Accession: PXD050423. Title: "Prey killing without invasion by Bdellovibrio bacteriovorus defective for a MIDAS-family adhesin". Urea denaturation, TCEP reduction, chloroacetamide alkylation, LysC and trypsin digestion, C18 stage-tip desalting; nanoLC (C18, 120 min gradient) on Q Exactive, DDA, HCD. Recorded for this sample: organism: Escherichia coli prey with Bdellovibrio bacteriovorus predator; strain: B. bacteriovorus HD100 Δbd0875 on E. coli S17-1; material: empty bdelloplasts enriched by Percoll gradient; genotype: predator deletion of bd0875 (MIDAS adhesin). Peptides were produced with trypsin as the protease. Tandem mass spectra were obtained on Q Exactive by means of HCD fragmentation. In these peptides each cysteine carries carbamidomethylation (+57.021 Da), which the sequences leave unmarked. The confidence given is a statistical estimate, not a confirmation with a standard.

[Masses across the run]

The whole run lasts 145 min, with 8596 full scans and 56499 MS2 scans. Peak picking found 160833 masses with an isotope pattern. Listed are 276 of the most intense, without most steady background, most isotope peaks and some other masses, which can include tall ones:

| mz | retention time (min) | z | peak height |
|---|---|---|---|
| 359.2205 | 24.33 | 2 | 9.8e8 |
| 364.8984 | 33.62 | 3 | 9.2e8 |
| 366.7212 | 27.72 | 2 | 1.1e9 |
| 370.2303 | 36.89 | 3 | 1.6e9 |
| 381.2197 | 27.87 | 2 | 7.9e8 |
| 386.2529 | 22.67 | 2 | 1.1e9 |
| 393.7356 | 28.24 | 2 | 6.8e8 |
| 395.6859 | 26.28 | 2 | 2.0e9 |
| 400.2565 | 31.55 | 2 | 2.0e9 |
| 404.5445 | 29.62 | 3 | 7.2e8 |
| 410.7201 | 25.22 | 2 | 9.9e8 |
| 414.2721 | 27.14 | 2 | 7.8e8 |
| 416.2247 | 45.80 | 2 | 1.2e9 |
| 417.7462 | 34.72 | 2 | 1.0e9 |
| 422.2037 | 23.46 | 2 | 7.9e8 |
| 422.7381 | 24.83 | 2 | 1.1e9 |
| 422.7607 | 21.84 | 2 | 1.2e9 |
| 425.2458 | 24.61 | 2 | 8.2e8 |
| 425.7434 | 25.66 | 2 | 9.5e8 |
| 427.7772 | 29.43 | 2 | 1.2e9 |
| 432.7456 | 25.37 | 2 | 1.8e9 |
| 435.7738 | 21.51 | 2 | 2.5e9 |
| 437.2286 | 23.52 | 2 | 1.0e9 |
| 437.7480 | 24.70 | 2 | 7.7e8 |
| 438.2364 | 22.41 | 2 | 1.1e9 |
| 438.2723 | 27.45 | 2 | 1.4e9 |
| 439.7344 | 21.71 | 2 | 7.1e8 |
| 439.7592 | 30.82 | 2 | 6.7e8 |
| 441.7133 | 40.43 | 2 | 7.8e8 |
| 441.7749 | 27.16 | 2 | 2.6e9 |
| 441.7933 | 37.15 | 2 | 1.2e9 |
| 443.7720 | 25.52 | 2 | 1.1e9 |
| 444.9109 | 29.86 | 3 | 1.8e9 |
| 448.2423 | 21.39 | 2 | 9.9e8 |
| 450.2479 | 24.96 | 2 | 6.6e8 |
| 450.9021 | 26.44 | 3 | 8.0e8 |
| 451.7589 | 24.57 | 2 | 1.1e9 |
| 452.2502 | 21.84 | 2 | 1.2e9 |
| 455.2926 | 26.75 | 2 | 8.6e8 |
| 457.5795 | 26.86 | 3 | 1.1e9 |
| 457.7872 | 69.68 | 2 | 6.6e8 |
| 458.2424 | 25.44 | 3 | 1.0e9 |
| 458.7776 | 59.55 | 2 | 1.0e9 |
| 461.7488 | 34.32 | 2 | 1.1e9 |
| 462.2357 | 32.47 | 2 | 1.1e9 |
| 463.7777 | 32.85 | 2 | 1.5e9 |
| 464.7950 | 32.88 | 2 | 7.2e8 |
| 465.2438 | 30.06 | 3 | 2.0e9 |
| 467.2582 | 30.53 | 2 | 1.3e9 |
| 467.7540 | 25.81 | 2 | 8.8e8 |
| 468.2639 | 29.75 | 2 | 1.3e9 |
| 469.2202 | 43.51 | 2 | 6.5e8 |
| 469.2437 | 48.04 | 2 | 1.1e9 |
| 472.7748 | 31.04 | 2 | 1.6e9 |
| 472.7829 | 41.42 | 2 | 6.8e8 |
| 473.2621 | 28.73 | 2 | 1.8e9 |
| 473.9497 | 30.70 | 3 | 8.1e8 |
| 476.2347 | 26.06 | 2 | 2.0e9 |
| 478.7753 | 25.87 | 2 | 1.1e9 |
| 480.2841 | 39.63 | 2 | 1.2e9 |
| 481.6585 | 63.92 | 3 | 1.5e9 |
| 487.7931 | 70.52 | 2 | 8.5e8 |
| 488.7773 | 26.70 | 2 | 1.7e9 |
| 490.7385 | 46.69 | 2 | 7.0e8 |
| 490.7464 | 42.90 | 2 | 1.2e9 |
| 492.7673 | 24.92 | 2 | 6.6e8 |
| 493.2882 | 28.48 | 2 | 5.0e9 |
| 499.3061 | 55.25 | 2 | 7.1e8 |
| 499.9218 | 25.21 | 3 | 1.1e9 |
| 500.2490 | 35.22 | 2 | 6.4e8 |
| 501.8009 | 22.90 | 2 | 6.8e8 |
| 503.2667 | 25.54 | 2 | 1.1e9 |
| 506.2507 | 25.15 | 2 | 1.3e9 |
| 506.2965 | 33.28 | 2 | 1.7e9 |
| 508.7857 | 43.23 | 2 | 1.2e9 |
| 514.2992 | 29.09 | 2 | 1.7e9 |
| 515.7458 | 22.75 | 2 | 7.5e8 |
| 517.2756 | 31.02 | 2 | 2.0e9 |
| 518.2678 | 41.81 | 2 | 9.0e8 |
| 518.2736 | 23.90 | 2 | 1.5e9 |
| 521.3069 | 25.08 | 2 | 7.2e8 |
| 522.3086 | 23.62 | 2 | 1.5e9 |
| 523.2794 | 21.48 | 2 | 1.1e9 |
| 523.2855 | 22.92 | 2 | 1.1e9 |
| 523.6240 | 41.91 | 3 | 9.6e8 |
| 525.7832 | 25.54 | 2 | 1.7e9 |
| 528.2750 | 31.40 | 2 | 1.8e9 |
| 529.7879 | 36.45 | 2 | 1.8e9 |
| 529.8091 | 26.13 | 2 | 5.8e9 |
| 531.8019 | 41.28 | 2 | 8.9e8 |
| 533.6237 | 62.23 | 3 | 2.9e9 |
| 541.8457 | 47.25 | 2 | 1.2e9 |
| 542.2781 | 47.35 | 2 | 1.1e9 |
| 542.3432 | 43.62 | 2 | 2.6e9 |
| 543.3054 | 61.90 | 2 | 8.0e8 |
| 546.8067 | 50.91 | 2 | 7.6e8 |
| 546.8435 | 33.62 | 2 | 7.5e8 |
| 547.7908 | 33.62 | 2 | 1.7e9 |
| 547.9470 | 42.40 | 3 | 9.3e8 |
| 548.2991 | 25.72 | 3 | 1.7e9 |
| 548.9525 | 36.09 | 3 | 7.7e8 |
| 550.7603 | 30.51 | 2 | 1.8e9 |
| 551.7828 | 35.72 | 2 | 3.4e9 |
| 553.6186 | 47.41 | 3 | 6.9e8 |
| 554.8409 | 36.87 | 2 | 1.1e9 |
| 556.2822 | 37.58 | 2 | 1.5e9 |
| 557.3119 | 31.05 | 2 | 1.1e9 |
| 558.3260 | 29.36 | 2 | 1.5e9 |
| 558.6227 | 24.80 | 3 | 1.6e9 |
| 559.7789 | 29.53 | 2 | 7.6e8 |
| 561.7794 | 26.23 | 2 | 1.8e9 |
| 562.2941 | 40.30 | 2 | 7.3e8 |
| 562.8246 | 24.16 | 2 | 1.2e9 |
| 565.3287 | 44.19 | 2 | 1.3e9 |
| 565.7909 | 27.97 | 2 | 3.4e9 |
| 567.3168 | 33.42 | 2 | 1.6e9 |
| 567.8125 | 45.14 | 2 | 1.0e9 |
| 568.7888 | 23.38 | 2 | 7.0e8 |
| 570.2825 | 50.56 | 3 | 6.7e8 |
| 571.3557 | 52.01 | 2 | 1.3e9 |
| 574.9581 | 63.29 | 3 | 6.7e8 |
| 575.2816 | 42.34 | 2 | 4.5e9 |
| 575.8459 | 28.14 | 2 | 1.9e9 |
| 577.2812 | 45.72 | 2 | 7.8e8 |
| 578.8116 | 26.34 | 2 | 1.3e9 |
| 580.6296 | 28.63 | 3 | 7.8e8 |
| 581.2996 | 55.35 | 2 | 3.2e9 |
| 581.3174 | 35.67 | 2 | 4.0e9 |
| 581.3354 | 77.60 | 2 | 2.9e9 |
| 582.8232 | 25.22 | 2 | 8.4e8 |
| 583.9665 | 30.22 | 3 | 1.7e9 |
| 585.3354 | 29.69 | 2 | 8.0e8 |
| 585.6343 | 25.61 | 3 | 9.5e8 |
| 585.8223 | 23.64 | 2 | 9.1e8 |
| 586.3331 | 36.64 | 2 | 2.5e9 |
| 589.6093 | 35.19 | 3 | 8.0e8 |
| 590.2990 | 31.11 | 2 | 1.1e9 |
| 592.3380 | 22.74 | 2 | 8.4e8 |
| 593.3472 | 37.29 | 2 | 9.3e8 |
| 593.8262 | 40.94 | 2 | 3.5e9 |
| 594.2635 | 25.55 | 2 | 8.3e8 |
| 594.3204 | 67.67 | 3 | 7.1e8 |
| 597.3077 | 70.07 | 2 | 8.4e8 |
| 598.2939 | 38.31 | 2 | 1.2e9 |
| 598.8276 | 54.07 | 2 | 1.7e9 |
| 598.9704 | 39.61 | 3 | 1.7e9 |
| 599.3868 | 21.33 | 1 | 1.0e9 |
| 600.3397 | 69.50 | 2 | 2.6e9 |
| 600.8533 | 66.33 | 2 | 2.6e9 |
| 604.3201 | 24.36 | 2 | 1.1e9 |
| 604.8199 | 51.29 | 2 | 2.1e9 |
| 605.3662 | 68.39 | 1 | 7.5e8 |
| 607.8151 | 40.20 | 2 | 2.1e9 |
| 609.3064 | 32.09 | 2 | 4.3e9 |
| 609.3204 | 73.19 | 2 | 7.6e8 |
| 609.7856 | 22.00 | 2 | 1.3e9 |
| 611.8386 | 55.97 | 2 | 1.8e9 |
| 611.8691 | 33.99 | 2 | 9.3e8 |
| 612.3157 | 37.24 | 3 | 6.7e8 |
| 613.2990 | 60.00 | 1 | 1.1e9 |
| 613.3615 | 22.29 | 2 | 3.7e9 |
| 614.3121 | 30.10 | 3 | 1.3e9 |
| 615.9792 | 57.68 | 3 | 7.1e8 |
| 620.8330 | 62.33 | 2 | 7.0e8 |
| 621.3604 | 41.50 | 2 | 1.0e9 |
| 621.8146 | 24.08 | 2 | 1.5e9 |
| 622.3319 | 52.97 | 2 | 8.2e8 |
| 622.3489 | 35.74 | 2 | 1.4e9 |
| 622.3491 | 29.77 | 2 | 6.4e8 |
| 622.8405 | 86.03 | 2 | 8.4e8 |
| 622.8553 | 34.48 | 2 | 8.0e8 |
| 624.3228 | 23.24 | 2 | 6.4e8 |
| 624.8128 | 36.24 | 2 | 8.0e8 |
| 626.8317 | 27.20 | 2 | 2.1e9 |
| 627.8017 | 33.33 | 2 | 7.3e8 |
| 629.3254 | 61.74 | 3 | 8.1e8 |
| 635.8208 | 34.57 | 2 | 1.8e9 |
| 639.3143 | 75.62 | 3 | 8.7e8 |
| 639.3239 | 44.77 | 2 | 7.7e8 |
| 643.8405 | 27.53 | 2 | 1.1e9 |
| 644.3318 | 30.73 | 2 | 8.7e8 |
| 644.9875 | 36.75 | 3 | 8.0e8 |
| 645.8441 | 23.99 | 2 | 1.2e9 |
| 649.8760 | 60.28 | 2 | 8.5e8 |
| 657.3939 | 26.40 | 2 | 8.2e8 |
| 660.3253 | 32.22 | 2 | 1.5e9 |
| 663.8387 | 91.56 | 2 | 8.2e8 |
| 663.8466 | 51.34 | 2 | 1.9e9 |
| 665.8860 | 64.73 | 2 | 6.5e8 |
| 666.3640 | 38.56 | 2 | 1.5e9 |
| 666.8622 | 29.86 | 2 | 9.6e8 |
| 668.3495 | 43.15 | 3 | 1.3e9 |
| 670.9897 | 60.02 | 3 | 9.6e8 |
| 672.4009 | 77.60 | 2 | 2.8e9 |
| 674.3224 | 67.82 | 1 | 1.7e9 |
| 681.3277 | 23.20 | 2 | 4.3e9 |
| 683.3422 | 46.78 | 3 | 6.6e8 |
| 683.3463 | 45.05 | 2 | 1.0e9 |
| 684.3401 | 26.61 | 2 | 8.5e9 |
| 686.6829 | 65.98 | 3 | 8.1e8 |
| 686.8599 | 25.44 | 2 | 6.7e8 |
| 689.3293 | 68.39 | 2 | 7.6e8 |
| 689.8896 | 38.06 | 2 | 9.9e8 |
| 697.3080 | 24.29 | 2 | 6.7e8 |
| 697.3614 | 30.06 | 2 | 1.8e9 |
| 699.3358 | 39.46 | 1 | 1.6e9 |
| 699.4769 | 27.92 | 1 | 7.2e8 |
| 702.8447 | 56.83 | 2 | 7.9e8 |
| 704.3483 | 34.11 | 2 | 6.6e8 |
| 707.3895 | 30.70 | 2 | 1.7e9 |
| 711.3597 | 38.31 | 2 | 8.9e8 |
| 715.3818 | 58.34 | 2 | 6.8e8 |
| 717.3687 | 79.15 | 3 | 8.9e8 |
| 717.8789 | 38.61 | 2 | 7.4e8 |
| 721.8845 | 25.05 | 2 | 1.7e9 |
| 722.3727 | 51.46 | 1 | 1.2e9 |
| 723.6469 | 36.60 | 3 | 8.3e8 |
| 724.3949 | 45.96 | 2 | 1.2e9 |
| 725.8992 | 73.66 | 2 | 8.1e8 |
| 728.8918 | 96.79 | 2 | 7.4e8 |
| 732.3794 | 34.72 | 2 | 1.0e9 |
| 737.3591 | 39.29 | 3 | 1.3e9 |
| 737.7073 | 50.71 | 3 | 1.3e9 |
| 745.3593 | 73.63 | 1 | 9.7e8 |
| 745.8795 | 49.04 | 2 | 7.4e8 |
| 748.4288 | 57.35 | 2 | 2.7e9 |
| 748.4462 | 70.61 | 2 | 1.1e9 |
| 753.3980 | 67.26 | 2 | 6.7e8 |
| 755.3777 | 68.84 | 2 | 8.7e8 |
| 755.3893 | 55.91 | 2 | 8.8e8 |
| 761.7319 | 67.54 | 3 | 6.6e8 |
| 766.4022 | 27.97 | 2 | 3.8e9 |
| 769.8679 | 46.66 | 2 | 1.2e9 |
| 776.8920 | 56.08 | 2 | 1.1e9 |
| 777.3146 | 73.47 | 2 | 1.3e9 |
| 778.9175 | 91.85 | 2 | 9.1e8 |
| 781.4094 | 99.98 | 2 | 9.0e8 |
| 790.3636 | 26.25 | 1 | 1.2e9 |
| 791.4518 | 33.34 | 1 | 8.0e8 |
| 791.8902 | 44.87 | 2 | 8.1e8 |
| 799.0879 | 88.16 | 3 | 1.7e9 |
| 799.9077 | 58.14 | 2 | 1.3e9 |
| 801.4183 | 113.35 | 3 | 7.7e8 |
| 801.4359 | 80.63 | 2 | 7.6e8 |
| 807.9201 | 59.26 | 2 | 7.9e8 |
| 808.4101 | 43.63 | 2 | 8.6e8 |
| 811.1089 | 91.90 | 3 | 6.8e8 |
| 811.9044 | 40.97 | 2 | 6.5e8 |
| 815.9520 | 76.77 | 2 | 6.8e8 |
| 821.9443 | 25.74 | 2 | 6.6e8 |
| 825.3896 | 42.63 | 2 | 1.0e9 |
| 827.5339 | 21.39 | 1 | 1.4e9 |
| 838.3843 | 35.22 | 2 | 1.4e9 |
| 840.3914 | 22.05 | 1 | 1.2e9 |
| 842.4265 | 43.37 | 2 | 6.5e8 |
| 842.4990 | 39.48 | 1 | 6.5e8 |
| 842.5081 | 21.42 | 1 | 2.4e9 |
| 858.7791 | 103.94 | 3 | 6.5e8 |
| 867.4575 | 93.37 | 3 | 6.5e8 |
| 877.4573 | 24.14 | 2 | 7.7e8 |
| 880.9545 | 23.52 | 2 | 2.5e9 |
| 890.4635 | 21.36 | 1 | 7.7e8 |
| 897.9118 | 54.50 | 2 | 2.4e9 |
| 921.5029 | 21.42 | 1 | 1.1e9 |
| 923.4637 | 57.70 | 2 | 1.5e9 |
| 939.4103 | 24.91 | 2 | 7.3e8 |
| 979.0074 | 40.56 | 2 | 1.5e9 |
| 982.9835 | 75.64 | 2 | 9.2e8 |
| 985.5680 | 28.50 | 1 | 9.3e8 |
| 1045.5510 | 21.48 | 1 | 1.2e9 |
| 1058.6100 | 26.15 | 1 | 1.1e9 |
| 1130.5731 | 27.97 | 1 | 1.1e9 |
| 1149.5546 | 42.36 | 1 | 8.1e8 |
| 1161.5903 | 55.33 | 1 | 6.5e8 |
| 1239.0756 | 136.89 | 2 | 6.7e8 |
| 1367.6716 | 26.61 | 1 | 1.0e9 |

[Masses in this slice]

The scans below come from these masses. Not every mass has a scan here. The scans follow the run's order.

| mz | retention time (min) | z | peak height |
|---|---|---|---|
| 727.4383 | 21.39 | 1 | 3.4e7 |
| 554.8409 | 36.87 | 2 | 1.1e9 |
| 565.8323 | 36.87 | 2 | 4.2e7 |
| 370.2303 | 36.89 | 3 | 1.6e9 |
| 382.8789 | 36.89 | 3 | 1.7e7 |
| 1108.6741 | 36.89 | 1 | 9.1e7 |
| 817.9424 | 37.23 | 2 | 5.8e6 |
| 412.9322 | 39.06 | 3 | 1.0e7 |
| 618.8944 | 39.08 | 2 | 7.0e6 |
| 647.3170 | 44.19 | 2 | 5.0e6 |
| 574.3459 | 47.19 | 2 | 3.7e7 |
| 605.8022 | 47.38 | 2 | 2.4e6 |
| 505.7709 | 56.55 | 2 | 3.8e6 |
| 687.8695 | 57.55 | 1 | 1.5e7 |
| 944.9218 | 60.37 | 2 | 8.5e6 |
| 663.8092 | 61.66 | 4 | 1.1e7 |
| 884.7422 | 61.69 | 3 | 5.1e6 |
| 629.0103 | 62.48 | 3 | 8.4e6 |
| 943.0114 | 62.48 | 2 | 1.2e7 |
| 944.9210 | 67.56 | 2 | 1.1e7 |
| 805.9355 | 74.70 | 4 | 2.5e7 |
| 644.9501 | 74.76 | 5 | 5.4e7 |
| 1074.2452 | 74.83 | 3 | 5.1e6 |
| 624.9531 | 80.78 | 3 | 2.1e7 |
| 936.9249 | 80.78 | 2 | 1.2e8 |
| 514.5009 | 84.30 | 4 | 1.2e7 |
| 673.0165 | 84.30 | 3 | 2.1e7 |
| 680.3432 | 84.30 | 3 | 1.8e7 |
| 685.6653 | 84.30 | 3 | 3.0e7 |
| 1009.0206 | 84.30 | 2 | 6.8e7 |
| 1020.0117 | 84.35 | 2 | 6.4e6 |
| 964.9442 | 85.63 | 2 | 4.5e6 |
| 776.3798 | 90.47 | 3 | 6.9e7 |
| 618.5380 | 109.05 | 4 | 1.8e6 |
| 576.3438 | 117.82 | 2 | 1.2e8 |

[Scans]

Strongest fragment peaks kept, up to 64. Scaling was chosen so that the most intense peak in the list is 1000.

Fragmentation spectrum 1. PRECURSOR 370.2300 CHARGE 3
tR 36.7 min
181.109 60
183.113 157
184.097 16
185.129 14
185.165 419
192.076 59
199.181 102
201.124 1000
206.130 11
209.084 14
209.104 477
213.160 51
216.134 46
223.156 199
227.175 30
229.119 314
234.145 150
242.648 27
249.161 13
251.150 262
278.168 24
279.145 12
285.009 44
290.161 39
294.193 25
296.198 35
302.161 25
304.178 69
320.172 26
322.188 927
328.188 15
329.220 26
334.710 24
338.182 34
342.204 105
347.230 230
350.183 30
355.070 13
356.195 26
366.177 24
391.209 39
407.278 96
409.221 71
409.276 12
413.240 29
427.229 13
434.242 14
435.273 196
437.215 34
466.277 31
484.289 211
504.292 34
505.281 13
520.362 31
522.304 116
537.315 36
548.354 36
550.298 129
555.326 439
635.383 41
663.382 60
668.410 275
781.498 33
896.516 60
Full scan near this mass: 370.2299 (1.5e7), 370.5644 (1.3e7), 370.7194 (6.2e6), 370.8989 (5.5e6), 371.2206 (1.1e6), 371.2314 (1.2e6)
Match: VLDLIAHISK
Posterior probability: 0.99
Could also be: none
Matched peaks:
234.145 y2
347.230 y3
484.289 y4
242.648 y4²⁺
555.326 y5
278.168 y5²⁺
668.410 y6
334.710 y6²⁺
781.498 y7
896.516 y8
213.160 b2
328.188 b3
216.134 y2-H2O
329.220 y3-H2O
466.277 y4-H2O
537.315 y5-H2O
185.165 a2
320.172 internal HIS-H2O
322.188 internal IAH
338.182 internal HIS
342.204 internal LDL
409.221 internal AHIS
413.240 internal DLIA
435.273 internal LIAH

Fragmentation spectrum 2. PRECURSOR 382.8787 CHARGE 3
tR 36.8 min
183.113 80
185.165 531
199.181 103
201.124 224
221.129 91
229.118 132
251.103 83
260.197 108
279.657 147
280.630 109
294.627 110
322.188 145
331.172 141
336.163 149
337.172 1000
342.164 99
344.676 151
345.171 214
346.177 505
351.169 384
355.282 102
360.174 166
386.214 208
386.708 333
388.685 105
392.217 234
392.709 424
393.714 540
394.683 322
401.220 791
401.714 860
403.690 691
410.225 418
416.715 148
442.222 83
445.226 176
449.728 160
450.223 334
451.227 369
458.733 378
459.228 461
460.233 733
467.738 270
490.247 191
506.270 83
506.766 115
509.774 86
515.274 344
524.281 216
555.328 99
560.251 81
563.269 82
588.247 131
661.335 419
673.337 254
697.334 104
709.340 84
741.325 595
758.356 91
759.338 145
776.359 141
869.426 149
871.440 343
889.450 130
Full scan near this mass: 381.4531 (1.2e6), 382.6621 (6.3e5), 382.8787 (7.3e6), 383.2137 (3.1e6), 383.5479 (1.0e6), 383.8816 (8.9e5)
Match: VLDLIAHISK with a calcium ion in place of two protons (+37.947 Da) (unlocalised)
Posterior probability: 0.30
Could also be: something else (confidence 0.70)
Matched peaks:
555.328 y5
467.738 y8²⁺
524.281 y9²⁺
458.733 y8-H2O²⁺
459.228 y8-NH3²⁺
515.274 y9-H2O²⁺
185.165 a2

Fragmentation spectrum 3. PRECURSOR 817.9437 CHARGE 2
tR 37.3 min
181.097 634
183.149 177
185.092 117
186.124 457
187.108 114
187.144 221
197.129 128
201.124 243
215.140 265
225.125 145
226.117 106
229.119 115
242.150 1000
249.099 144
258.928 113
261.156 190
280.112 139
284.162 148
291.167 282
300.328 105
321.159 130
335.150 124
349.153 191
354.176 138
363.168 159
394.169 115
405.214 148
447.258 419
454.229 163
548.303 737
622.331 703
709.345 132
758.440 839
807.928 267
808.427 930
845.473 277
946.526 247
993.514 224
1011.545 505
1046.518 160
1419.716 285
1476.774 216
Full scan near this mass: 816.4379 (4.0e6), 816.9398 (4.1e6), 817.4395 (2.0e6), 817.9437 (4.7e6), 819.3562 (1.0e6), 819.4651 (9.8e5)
Match: LQYANVTSPITGVSGK
Posterior probability: 0.99
Could also be: none
Matched peaks:
291.167 y3
447.258 y5
548.303 y6
758.440 y8
845.473 y9
946.526 y10
242.150 b2
405.214 b3
186.124 y2-H2O
187.108 y2-NH3
225.125 b2-NH3
349.153 internal YAN
363.168 internal QYA

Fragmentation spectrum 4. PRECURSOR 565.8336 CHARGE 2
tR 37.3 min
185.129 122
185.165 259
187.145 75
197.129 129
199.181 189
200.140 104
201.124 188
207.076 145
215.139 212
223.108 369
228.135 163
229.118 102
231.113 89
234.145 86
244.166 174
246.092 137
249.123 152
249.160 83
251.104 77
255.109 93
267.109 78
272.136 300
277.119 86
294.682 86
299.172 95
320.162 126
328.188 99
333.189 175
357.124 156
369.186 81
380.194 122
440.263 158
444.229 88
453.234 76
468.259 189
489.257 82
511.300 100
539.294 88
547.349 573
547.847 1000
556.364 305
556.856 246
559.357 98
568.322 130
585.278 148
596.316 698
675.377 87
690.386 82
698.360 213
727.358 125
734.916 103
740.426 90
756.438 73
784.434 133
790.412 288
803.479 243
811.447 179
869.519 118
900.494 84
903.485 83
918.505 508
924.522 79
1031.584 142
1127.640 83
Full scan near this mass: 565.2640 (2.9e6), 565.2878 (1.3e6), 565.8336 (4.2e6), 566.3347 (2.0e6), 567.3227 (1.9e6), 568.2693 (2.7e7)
Match: unknown

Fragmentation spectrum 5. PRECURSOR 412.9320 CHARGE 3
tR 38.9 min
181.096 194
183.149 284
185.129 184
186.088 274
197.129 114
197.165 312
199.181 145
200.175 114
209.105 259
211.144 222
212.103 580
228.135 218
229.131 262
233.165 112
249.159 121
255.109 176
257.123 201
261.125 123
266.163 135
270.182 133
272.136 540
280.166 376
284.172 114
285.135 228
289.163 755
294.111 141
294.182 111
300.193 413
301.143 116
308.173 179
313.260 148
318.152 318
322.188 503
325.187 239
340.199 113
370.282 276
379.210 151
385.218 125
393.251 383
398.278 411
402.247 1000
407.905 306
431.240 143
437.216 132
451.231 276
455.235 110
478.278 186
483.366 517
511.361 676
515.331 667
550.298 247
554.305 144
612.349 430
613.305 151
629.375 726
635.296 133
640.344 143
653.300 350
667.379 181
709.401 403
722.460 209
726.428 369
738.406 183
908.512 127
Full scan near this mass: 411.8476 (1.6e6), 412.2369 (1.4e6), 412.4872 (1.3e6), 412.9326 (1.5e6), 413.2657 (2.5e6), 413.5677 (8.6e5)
Match: KVGLLPNLINR
Posterior probability: 0.99
Could also be: none
Matched peaks:
289.163 y2
402.247 y3
515.331 y4
629.375 y5
726.428 y6
398.278 b4
511.361 b5
722.460 b7
272.136 y2-NH3
385.218 y3-NH3
612.349 y5-NH3
709.401 y6-NH3
211.144 b2-NH3
200.175 a2
370.282 a4
483.366 a5
270.182 internal VGL
325.187 internal LPN

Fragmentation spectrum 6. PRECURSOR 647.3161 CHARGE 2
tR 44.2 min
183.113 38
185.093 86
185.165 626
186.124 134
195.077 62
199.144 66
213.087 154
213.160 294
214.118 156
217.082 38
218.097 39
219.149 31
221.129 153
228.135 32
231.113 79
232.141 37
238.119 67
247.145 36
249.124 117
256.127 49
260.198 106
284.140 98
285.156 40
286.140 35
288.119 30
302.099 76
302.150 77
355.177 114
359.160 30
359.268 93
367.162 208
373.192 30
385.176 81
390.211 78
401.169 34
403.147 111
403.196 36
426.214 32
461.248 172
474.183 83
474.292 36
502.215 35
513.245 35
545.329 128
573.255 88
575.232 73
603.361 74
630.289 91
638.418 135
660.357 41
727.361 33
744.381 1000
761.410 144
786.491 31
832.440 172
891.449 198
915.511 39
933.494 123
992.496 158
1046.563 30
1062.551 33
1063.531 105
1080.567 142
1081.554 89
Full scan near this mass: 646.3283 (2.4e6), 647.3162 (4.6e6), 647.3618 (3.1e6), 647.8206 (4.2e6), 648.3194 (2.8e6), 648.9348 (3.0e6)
Match: ETATFPWAASGR
Posterior probability: 0.99
Could also be: none
Matched peaks:
232.141 y2
390.211 y4
461.248 y5
744.381 y7
891.449 y8
992.496 y9
1063.531 y10
302.150 y3-NH3
727.361 y7-NH3
213.087 b2-H2O
385.176 b4-H2O
355.177 internal PWA
426.214 internal PWAA
513.245 internal PWAAS

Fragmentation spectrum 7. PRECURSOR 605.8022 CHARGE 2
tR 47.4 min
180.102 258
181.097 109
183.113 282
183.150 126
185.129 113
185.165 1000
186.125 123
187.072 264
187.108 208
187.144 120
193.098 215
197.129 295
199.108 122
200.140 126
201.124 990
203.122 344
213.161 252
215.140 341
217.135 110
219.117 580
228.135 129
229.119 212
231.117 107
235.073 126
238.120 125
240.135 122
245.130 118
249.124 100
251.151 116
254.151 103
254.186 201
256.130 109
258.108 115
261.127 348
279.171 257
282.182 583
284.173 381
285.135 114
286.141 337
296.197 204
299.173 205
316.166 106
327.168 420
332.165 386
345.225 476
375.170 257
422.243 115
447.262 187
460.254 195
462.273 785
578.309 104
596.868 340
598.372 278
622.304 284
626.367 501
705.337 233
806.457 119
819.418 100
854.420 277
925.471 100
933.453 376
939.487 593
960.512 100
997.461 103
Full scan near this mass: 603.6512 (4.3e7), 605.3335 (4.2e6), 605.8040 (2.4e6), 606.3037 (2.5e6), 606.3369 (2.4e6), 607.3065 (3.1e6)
Match: ADVAFEFFHK
Posterior probability: 0.90
Could also be: none
Matched peaks:
284.173 y2
578.309 y4
854.420 y6
187.072 b2
286.141 b3

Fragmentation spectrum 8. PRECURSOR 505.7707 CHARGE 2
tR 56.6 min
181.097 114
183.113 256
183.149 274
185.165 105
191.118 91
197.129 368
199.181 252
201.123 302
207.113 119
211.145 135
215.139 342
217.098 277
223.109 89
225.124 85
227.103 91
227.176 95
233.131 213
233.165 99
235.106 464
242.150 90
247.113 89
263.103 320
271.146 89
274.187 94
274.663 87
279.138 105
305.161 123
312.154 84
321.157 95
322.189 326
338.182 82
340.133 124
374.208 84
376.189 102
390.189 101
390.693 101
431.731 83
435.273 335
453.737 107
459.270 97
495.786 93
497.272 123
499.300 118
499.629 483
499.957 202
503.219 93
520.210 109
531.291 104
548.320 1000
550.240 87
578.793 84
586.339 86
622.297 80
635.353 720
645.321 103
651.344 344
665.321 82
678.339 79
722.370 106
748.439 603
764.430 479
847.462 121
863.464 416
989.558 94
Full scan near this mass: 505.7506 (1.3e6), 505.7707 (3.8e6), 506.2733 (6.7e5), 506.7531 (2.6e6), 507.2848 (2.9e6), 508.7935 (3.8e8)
Match: FDLSPLYR
Posterior probability: 0.99
Could also be: none
Matched peaks:
338.182 y2
548.320 y4
274.663 y4²⁺
635.353 y5
748.439 y6
863.464 y7
263.103 b2
376.189 b3
321.157 y2-NH3
531.291 y4-NH3
235.106 a2
374.208 internal PLY

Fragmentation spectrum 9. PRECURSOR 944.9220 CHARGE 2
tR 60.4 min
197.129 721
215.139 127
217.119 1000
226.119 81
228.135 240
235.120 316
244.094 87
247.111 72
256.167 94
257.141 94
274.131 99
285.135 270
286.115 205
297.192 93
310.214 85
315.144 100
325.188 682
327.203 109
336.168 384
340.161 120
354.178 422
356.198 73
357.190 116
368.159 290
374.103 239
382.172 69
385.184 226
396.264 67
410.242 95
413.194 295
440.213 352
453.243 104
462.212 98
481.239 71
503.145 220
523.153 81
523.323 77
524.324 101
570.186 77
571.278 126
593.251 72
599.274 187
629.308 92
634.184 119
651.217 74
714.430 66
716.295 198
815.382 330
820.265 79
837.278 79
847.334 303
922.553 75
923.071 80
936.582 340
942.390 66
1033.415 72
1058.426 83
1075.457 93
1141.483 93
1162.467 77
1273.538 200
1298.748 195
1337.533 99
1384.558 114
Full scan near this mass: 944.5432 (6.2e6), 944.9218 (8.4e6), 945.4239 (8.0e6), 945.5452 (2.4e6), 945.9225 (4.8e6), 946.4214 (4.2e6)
Match: AGVPVQDM[+15.9949]EMWQFHPT
Posterior probability: 0.85
Could also be: AGVPVQDMEM[+15.9949]WQFHPT (confidence 0.10)
Localization is not certain.
Matched peaks (first sequence):
217.119 y2
354.178 y3
629.308 y5
815.382 y6
1337.533 y10
228.135 b3
325.188 b4
336.168 y3-H2O
1273.538 y10-CH4SO
297.192 a4
413.194 internal QFH
440.213 internal PVQD
462.212 internal WQF
523.153 internal DM[+15.9949]EM
593.251 internal MWQF
599.274 internal WQFH
716.295 internal PVQDM[+15.9949]E

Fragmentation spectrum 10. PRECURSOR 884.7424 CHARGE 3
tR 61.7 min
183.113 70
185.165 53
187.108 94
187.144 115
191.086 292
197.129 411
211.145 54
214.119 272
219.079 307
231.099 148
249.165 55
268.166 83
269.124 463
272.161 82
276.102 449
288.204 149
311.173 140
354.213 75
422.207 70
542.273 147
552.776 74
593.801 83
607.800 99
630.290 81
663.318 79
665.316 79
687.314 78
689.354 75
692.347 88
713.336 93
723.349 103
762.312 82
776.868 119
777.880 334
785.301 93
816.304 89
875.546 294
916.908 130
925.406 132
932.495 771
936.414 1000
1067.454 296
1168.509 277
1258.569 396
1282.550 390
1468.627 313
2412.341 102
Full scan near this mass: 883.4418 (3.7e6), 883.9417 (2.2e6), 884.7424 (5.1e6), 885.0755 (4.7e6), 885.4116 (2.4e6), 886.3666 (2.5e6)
Match: SMGLTELAPGNLWNTMPCHTHER
Posterior probability: 0.90
Could also be: none
Matched peaks:
542.273 y4
936.414 y7
1067.454 y8
1168.509 y9
1282.550 y10
1468.627 y11
925.406 y15²⁺
219.079 b2
276.102 b3
916.908 y15-NH3²⁺
191.086 a2
231.099 internal TE
269.124 internal PGN
272.161 internal GLT

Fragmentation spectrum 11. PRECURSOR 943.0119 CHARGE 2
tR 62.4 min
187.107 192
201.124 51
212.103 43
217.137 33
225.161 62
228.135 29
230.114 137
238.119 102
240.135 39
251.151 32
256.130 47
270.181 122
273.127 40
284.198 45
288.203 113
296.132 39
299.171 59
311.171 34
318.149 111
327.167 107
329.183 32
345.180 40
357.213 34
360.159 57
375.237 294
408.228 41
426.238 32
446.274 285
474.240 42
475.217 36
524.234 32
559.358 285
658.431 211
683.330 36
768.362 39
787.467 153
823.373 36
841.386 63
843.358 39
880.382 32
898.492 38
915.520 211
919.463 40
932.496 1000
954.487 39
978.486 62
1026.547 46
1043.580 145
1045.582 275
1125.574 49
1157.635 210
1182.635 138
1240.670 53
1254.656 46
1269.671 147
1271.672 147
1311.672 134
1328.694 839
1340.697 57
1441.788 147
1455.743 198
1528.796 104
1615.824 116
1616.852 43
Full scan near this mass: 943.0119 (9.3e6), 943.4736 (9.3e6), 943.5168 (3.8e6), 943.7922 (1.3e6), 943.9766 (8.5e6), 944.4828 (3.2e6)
Match: GIVSSIGNNQQEVLASLR
Posterior probability: 0.99
Could also be: none
Matched peaks:
288.203 y2
375.237 y3
446.274 y4
559.358 y5
658.431 y6
787.467 y7
915.520 y8
1043.580 y9
1157.635 y10
1271.672 y11
1328.694 y12
1441.788 y13
1528.796 y14
1615.824 y15
270.181 b3
357.213 b4
898.492 y8-NH3
1026.547 y9-NH3
1254.656 y11-NH3
1311.672 y12-NH3
426.238 b5-H2O
187.107 internal VS
201.124 internal SI
284.198 internal VLA
345.180 internal SSIG

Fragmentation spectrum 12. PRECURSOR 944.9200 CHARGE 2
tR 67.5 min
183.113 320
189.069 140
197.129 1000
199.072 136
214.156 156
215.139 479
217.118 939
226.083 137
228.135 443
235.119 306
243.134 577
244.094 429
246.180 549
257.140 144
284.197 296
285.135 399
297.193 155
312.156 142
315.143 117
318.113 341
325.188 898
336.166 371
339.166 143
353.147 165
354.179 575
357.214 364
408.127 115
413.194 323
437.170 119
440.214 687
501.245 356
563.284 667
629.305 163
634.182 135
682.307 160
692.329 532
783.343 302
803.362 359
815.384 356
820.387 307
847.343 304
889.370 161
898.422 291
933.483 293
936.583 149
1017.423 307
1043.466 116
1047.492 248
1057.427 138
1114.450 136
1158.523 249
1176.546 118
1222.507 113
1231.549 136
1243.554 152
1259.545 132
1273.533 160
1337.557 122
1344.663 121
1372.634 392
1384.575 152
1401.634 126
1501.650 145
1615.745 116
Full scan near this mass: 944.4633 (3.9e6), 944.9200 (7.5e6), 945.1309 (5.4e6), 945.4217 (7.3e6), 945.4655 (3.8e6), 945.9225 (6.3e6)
Same precursor as scan 9, but 7 min later. Recurring here: scan 9's b3, b4, y2, y3, y5 and y6.
Match: AGVPVQDM[+15.9949]EMWQFHPT
Posterior probability: 0.65
Could also be: AGVPVQDMEM[+15.9949]WQFHPT (confidence 0.35)
Localization is not certain.
Matched peaks (first sequence):
217.118 y2
354.179 y3
501.245 y4
629.305 y5
815.384 y6
1222.507 y9
228.135 b3
325.188 b4
336.166 y3-H2O
1273.533 y10-CH4SO
1057.427 b10-NH3
297.193 a4
408.127 internal M[+15.9949]EM
413.194 internal QFH
440.214 internal PVQD

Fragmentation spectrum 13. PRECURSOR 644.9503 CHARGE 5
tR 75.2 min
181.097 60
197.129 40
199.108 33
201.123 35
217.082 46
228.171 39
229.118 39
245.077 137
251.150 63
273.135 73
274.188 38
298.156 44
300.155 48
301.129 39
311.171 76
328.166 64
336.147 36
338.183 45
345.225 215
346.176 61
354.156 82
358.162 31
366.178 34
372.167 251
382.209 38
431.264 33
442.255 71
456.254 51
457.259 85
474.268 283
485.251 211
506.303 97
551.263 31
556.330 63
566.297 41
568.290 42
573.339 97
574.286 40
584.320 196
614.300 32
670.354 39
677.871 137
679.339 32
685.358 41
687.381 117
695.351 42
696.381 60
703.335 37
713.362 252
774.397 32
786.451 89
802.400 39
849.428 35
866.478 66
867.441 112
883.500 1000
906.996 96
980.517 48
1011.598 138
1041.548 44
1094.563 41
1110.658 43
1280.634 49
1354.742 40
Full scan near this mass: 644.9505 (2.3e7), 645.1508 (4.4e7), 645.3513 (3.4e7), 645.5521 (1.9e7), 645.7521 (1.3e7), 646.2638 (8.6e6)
Match: FSHLVEPGLNWKPTFIDEVKPVNVEAVR
Posterior probability: 0.99
Could also be: none
Matched peaks:
274.188 y2
345.225 y3
474.268 y4
573.339 y5
687.381 y6
786.451 y7
883.500 y8
442.255 y8²⁺
1011.598 y9
506.303 y9²⁺
1110.658 y10
1354.742 y12
677.871 y12²⁺
906.996 y16²⁺
372.167 b3
485.251 b4
584.320 b5
713.362 b6
867.441 b8
980.517 b9
1094.563 b10
1280.634 b11
456.254 y4-H2O
670.354 y6-NH3
866.478 y8-NH3
354.156 b3-H2O
695.351 b6-H2O
849.428 b8-H2O
457.259 a4
181.097 internal PT-H2O
197.129 internal PV
199.108 internal PT
201.123 internal VE-CO
217.082 internal DE-CO
228.171 internal VK
229.118 internal VE
245.077 internal DE
251.150 internal HL
273.135 internal NW-CO
300.155 internal VEA
301.129 internal NW
311.171 internal PVN
328.166 internal PTF-H2O
338.183 internal SHL
346.176 internal PTF
358.162 internal IDE
382.209 internal PGLN
568.290 internal PGLNW
574.286 internal PTFID
696.381 internal PGLNWK
703.335 internal PTFIDE

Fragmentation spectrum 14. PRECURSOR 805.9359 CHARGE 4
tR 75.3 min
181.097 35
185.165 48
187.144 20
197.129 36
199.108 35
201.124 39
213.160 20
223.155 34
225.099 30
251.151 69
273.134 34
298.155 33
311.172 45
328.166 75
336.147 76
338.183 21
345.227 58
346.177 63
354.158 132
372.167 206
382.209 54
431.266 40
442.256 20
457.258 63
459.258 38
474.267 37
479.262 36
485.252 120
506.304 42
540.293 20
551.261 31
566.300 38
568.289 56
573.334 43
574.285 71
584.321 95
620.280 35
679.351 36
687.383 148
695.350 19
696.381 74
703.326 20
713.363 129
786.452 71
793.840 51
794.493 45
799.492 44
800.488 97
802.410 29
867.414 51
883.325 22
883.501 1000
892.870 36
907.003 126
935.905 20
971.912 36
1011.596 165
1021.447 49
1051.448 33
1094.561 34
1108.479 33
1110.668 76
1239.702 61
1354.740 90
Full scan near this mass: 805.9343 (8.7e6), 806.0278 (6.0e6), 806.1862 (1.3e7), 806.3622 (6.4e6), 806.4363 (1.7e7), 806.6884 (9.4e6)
Same neutral mass as scan 13, in a different charge state and at about the same time. Recurring here: that scan's y7, y8, y8²⁺, y9, y9²⁺, y10, y12 and y16²⁺.
Match: FSHLVEPGLNWKPTFIDEVKPVNVEAVR
Posterior probability: 0.99
Could also be: none
Matched peaks:
345.227 y3
474.267 y4
573.334 y5
687.383 y6
786.452 y7
883.501 y8
442.256 y8²⁺
1011.596 y9
506.304 y9²⁺
1110.668 y10
1239.702 y11
1354.740 y12
907.003 y16²⁺
372.167 b3
485.252 b4
584.321 b5
713.363 b6
1094.561 b10
354.158 b3-H2O
566.300 b5-H2O
695.350 b6-H2O
457.258 a4
181.097 internal PT-H2O
185.165 internal LV-CO
197.129 internal PV
199.108 internal PT
213.160 internal LV
223.155 internal HL-CO
225.099 internal SH
251.151 internal HL
311.172 internal PVN
328.166 internal PTF-H2O
338.183 internal SHL
346.177 internal PTF
382.209 internal PGLN
479.262 internal HLVE
568.289 internal PGLNW
574.285 internal PTFID
696.381 internal PGLNWK

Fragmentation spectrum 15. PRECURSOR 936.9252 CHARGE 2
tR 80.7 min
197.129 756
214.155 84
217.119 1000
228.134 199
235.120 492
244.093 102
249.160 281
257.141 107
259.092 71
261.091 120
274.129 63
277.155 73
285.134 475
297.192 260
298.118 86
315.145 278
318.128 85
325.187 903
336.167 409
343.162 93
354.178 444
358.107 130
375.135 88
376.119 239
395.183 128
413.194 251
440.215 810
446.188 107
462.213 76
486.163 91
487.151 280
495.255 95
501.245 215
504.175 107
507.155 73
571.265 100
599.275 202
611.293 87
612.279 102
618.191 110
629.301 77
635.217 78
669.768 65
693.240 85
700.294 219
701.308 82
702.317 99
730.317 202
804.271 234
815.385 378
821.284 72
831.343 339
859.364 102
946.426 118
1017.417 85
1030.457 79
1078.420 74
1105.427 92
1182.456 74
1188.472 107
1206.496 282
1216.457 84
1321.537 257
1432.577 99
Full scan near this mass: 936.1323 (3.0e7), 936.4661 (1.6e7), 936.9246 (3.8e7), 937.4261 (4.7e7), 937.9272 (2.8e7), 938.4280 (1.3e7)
Compared with scan 9, the neutral mass is about 15.99 Da lighter. The peaks in common include scan 9's b3, b4, y2, y3, y5 and y6. Moved by the same mass: that scan's y10 to 1321.537.
Match: AGVPVQDMEMWQFHPT
Posterior probability: 0.99
Could also be: none
Matched peaks:
217.119 y2
354.178 y3
501.245 y4
629.301 y5
815.385 y6
946.426 y7
1206.496 y9
1321.537 y10
228.134 b3
325.187 b4
336.167 y3-H2O
611.293 y5-H2O
612.279 y5-NH3
1432.577 y11-NH3
297.192 a4
343.162 internal VQD
358.107 internal DME-H2O
375.135 internal QDM
376.119 internal DME
413.194 internal QFH
440.215 internal PVQD
446.188 internal MWQ
462.213 internal WQF
504.175 internal QDME
507.155 internal DMEM
599.275 internal WQFH
700.294 internal PVQDME

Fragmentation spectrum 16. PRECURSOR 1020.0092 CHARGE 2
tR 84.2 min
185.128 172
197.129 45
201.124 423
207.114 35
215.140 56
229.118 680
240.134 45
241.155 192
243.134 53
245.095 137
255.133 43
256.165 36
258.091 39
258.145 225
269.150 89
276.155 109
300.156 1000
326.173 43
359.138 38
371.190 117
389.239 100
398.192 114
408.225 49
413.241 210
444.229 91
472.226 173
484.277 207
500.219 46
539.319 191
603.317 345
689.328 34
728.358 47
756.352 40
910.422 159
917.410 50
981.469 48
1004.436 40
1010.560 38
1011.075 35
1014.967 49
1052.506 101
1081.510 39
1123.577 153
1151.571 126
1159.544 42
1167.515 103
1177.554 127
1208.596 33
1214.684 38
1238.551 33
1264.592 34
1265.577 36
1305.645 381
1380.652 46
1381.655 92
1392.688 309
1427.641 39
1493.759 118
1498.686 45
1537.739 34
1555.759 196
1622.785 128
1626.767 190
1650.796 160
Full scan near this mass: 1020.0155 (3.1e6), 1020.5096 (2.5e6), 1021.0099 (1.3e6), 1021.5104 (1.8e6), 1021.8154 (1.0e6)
Match: DLALAYSPGVAAPCLEIEK with a sodium ion in place of a proton (+21.982 Da) (unlocalised)
Posterior probability: 0.90
Could also be: none
Matched peaks:
276.155 y2
389.239 y3
910.422 y7
981.469 y8
1052.506 y9
1151.571 y10
1208.596 y11
1305.645 y12
1392.688 y13
1555.759 y14
1626.767 y15
229.118 b2
300.156 b3
413.241 b4
484.277 b5
1650.796 b16
258.145 y2-H2O
1537.739 y14-H2O
201.124 a2
1622.785 a16
185.128 internal LA
215.140 internal IE-CO
240.134 internal AAP
243.134 internal IE
256.165 internal ALA
258.091 internal PC

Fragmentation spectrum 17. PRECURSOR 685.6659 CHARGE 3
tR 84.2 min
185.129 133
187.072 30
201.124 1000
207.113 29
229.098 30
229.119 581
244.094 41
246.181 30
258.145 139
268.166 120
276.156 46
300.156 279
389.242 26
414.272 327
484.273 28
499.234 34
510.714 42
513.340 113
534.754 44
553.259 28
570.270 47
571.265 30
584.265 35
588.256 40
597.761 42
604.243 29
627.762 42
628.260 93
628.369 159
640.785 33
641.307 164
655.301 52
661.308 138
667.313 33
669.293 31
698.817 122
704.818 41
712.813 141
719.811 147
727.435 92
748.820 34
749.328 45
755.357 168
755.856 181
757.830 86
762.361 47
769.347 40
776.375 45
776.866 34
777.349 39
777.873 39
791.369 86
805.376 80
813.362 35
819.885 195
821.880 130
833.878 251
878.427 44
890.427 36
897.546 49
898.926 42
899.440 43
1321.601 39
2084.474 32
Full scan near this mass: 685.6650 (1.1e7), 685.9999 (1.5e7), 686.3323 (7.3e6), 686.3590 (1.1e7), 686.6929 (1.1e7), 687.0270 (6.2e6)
Against scan 16, this peptide measures about 15.97 Da heavier. Shared peaks include that scan's b2, b3, b5, y2 and y3. Shifted by that mass: scan 16's y12 to 1321.601.
Match: DLALAYSPGVAAPCLEIEK with a calcium ion in place of two protons (+37.947 Da); the site is not settled
Posterior probability: 0.90
Could also be: none
Matched peaks:
276.156 y2
389.242 y3
584.265 y10²⁺
1321.601 y12
661.308 y12²⁺
704.818 y13²⁺
821.880 y15²⁺
878.427 y16²⁺
229.119 b2
300.156 b3
484.273 b5
258.145 y2-H2O
777.349 y14-H2O²⁺
813.362 y15-NH3²⁺
201.124 a2
185.129 internal LA

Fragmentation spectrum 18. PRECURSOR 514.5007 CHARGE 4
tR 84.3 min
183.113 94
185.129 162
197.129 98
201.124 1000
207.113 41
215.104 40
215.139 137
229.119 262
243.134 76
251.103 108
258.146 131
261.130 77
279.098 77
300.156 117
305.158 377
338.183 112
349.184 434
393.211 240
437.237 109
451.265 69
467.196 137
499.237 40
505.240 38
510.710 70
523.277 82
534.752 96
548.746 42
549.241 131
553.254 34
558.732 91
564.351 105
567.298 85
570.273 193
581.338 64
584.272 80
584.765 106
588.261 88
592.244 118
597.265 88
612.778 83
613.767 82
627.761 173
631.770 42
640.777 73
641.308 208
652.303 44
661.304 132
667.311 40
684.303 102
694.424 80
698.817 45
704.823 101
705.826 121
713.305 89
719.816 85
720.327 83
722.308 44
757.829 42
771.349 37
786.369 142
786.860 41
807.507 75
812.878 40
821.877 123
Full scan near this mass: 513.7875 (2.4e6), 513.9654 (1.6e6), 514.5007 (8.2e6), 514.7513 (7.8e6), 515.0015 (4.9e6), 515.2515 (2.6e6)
Match: DLALAYSPGVAAPCLEIEK plus a calcium ion in place of two protons (+37.947 Da), site not determined
Posterior probability: 0.40
Could also be: something else (confidence 0.60)
Matched peaks:
584.272 y10²⁺
612.778 y11²⁺
661.304 y12²⁺
704.823 y13²⁺
786.369 y14²⁺
821.877 y15²⁺
229.119 b2
300.156 b3
258.146 y2-H2O
652.303 y12-H2O²⁺
812.878 y15-H2O²⁺
201.124 a2

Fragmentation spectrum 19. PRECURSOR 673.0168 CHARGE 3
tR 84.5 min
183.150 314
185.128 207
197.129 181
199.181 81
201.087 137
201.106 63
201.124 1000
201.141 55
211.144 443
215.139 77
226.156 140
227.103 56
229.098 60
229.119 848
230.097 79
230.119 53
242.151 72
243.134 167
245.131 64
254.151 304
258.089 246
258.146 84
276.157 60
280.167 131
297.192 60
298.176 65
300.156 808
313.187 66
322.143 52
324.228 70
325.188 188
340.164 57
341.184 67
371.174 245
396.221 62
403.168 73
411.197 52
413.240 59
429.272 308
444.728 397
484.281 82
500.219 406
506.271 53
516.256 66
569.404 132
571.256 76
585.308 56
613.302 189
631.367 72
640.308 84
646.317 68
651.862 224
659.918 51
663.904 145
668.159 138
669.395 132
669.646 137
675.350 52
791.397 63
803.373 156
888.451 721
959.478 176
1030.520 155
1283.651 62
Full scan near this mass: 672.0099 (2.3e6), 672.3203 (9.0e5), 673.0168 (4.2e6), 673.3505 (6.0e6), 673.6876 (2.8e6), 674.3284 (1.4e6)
Compared with scan 16, this peptide measures about 21.98 Da lighter. Recurring here: scan 16's b2, b3, b4, b5 and y2. Moved by the same mass: scan 16's y8 to 959.478, y9 to 1030.520, y12 to 1283.651.
Match: DLALAYSPGVAAPCLEIEK
Posterior probability: 0.99
Could also be: none
Matched peaks:
276.157 y2
631.367 y5
791.397 y6
444.728 y7²⁺
959.478 y8
1030.520 y9
1283.651 y12
229.119 b2
300.156 b3
413.240 b4
484.281 b5
888.451 b9
258.146 y2-H2O
585.308 y11-NH3²⁺
201.124 a2
185.128 internal LA
215.139 internal LE-CO
230.097 internal PC-CO
242.151 internal VAA
243.134 internal LE
254.151 internal PGV
258.089 internal PC
322.143 internal AYS
325.188 internal PGVA
341.184 internal SPGV
371.174 internal PCL
403.168 internal CLE
500.219 internal PCLE
613.302 internal PCLEI

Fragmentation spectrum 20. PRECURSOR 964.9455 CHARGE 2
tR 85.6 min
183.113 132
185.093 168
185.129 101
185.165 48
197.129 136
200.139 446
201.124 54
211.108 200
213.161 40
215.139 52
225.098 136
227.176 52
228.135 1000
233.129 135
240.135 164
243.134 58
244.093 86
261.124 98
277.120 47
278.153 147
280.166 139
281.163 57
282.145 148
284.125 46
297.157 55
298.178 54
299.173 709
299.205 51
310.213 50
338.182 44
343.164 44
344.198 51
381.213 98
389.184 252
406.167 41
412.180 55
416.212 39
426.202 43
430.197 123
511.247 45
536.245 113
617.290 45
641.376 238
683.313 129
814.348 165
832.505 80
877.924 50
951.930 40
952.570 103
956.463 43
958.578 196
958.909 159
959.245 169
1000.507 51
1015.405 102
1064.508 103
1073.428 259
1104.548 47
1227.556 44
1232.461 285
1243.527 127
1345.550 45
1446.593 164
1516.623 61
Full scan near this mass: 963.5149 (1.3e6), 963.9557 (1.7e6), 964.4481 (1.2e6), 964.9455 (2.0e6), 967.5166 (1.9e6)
Match: NLALGTDGIGSDMFEEMK as its M+1 isotope
Posterior probability: 0.99
Could also be: none
Matched peaks:
278.153 y2
536.245 y4
683.313 y5
814.348 y6
1073.428 y9
1243.527 y11
1516.623 y14
228.135 b2
299.173 b3
261.124 y2-NH3
389.184 y3-H2O
211.108 b2-NH3
281.163 b3-H2O
282.145 b3-NH3
1227.556 b13-H2O
200.139 a2
185.129 internal LA
277.120 internal FE
343.164 internal DGIG

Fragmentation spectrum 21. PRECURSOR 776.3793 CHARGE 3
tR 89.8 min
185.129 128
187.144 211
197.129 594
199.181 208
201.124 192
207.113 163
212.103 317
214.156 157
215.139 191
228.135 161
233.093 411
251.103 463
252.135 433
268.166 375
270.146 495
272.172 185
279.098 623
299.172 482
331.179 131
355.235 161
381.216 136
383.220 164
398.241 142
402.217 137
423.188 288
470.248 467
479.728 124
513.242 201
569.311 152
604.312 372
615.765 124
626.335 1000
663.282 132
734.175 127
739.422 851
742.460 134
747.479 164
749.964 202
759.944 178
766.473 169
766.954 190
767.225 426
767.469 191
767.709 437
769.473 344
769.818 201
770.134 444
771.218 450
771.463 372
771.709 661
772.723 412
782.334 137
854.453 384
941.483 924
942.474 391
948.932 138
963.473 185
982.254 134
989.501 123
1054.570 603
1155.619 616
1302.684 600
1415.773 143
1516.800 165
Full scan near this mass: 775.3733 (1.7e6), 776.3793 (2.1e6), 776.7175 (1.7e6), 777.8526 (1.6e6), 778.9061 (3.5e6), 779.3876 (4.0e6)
Match: YDYSNPATLFTLSDIGVSAHR
Posterior probability: 0.99
Could also be: none
Matched peaks:
383.220 y3
470.248 y4
569.311 y5
626.335 y6
739.422 y7
854.453 y8
941.483 y9
1054.570 y10
1155.619 y11
1302.684 y12
1415.773 y13
1516.800 y14
279.098 b2
251.103 a2
252.135 internal PAT-H2O
270.146 internal PAT

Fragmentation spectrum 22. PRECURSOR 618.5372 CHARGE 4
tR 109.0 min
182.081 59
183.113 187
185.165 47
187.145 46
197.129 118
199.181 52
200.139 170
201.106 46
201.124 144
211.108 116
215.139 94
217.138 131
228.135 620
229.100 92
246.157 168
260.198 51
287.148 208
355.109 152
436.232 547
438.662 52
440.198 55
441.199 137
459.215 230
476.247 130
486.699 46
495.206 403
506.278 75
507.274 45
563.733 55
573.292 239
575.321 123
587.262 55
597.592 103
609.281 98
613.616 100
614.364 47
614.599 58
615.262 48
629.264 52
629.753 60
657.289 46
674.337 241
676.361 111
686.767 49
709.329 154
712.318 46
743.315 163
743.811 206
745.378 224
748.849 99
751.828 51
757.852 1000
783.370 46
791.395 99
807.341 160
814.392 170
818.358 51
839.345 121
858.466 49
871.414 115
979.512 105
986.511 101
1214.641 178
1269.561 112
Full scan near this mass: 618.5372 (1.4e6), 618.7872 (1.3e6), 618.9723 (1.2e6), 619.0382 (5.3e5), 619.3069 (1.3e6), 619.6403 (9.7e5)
Match: INTGVGFFDHMLDQIATHGGFR + a calcium ion in place of two protons (+37.947 Da) (site open)
Posterior probability: 0.40
Could also be: something else (confidence 0.60)
Matched peaks:
436.232 y4
573.292 y5
287.148 y5²⁺
674.337 y6
745.378 y7
858.466 y8
986.511 y9
1214.641 y11
818.358 y14²⁺
228.135 b2
563.733 b10²⁺
629.264 b11²⁺
743.315 b13²⁺
807.341 b14²⁺
211.108 b2-NH3
200.139 a2
743.811 b13²⁺ iso1

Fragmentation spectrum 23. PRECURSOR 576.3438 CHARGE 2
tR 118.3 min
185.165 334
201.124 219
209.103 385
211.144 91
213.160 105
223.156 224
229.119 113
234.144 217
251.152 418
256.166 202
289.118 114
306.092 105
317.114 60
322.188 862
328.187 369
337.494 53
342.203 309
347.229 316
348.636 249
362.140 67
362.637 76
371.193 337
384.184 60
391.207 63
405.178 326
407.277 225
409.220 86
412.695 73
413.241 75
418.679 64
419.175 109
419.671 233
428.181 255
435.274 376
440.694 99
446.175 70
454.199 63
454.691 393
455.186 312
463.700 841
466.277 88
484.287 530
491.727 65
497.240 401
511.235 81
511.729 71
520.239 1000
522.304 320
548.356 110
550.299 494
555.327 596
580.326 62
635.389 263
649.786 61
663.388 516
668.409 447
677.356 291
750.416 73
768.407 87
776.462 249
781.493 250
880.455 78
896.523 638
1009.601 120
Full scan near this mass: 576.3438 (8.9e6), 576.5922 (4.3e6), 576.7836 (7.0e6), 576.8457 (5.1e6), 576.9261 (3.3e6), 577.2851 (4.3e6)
Relative to scan 1, this peptide measures about 43.00 Da heavier. Shared peaks include scan 1's y2, y3, y4, y5, y7 and y8. Moved by the same mass: that scan's b2 to 256.166, b3 to 371.193.
Match: [+43.0058]-VLDLIAHISK
Posterior probability: 0.75
Could also be: something else (confidence 0.25)
Matched peaks:
234.144 y2
347.229 y3
484.287 y4
555.327 y5
781.493 y7
896.523 y8
1009.601 y9
256.166 b2
371.193 b3
466.277 y4-H2O
322.188 internal IAH
342.203 internal LDL
409.220 internal AHIS
413.241 internal DLIA
435.274 internal LIAH

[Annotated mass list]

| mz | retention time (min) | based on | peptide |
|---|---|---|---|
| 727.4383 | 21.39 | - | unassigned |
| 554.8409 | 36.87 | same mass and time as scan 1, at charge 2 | VLDLIAHISK |
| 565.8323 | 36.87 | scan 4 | unassigned |
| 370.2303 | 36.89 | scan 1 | VLDLIAHISK |
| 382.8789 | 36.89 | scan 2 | VLDLIAHISK plus a calcium ion in place of two protons (+37.947 Da), site not determined (only a guess) |
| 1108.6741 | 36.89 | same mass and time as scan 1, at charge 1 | VLDLIAHISK |
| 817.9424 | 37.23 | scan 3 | LQYANVTSPITGVSGK |
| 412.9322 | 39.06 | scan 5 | KVGLLPNLINR |
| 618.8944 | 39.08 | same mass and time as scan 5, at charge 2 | KVGLLPNLINR |
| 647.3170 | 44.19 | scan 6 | ETATFPWAASGR |
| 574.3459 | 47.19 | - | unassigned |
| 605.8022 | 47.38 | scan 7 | ADVAFEFFHK |
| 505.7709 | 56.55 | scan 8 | FDLSPLYR |
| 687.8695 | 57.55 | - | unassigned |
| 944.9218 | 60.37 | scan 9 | AGVPVQDM[+15.9949]EMWQFHPT (site uncertain) |
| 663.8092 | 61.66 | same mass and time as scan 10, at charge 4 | SMGLTELAPGNLWNTMPCHTHER |
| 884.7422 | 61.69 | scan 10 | SMGLTELAPGNLWNTMPCHTHER |
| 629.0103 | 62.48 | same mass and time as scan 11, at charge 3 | GIVSSIGNNQQEVLASLR |
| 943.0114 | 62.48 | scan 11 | GIVSSIGNNQQEVLASLR |
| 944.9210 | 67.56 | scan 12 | AGVPVQDM[+15.9949]EMWQFHPT (site uncertain) |
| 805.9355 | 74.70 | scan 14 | FSHLVEPGLNWKPTFIDEVKPVNVEAVR |
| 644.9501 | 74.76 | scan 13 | FSHLVEPGLNWKPTFIDEVKPVNVEAVR |
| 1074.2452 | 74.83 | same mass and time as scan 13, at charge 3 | FSHLVEPGLNWKPTFIDEVKPVNVEAVR |
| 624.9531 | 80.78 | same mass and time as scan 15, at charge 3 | AGVPVQDMEMWQFHPT |
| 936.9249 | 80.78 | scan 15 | AGVPVQDMEMWQFHPT |
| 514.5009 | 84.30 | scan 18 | DLALAYSPGVAAPCLEIEK with a calcium ion in place of two protons (+37.947 Da); the site is not settled (only a guess) |
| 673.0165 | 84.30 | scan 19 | DLALAYSPGVAAPCLEIEK |
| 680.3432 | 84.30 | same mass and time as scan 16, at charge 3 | DLALAYSPGVAAPCLEIEK with a sodium ion in place of a proton (+21.982 Da) (unlocalised) |
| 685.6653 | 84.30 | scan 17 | DLALAYSPGVAAPCLEIEK plus a calcium ion in place of two protons (+37.947 Da), site not determined |
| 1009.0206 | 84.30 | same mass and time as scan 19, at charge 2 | DLALAYSPGVAAPCLEIEK |
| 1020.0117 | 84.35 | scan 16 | DLALAYSPGVAAPCLEIEK with a sodium ion in place of a proton (+21.982 Da) (unlocalised) |
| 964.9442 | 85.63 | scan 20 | NLALGTDGIGSDMFEEMK as its M+1 isotope |
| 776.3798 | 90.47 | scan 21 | YDYSNPATLFTLSDIGVSAHR |
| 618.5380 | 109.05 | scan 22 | INTGVGFFDHMLDQIATHGGFR with a calcium ion in place of two protons (+37.947 Da); the site is not settled (only a guess) |
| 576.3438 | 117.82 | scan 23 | [+43.0058]-VLDLIAHISK (uncertain) |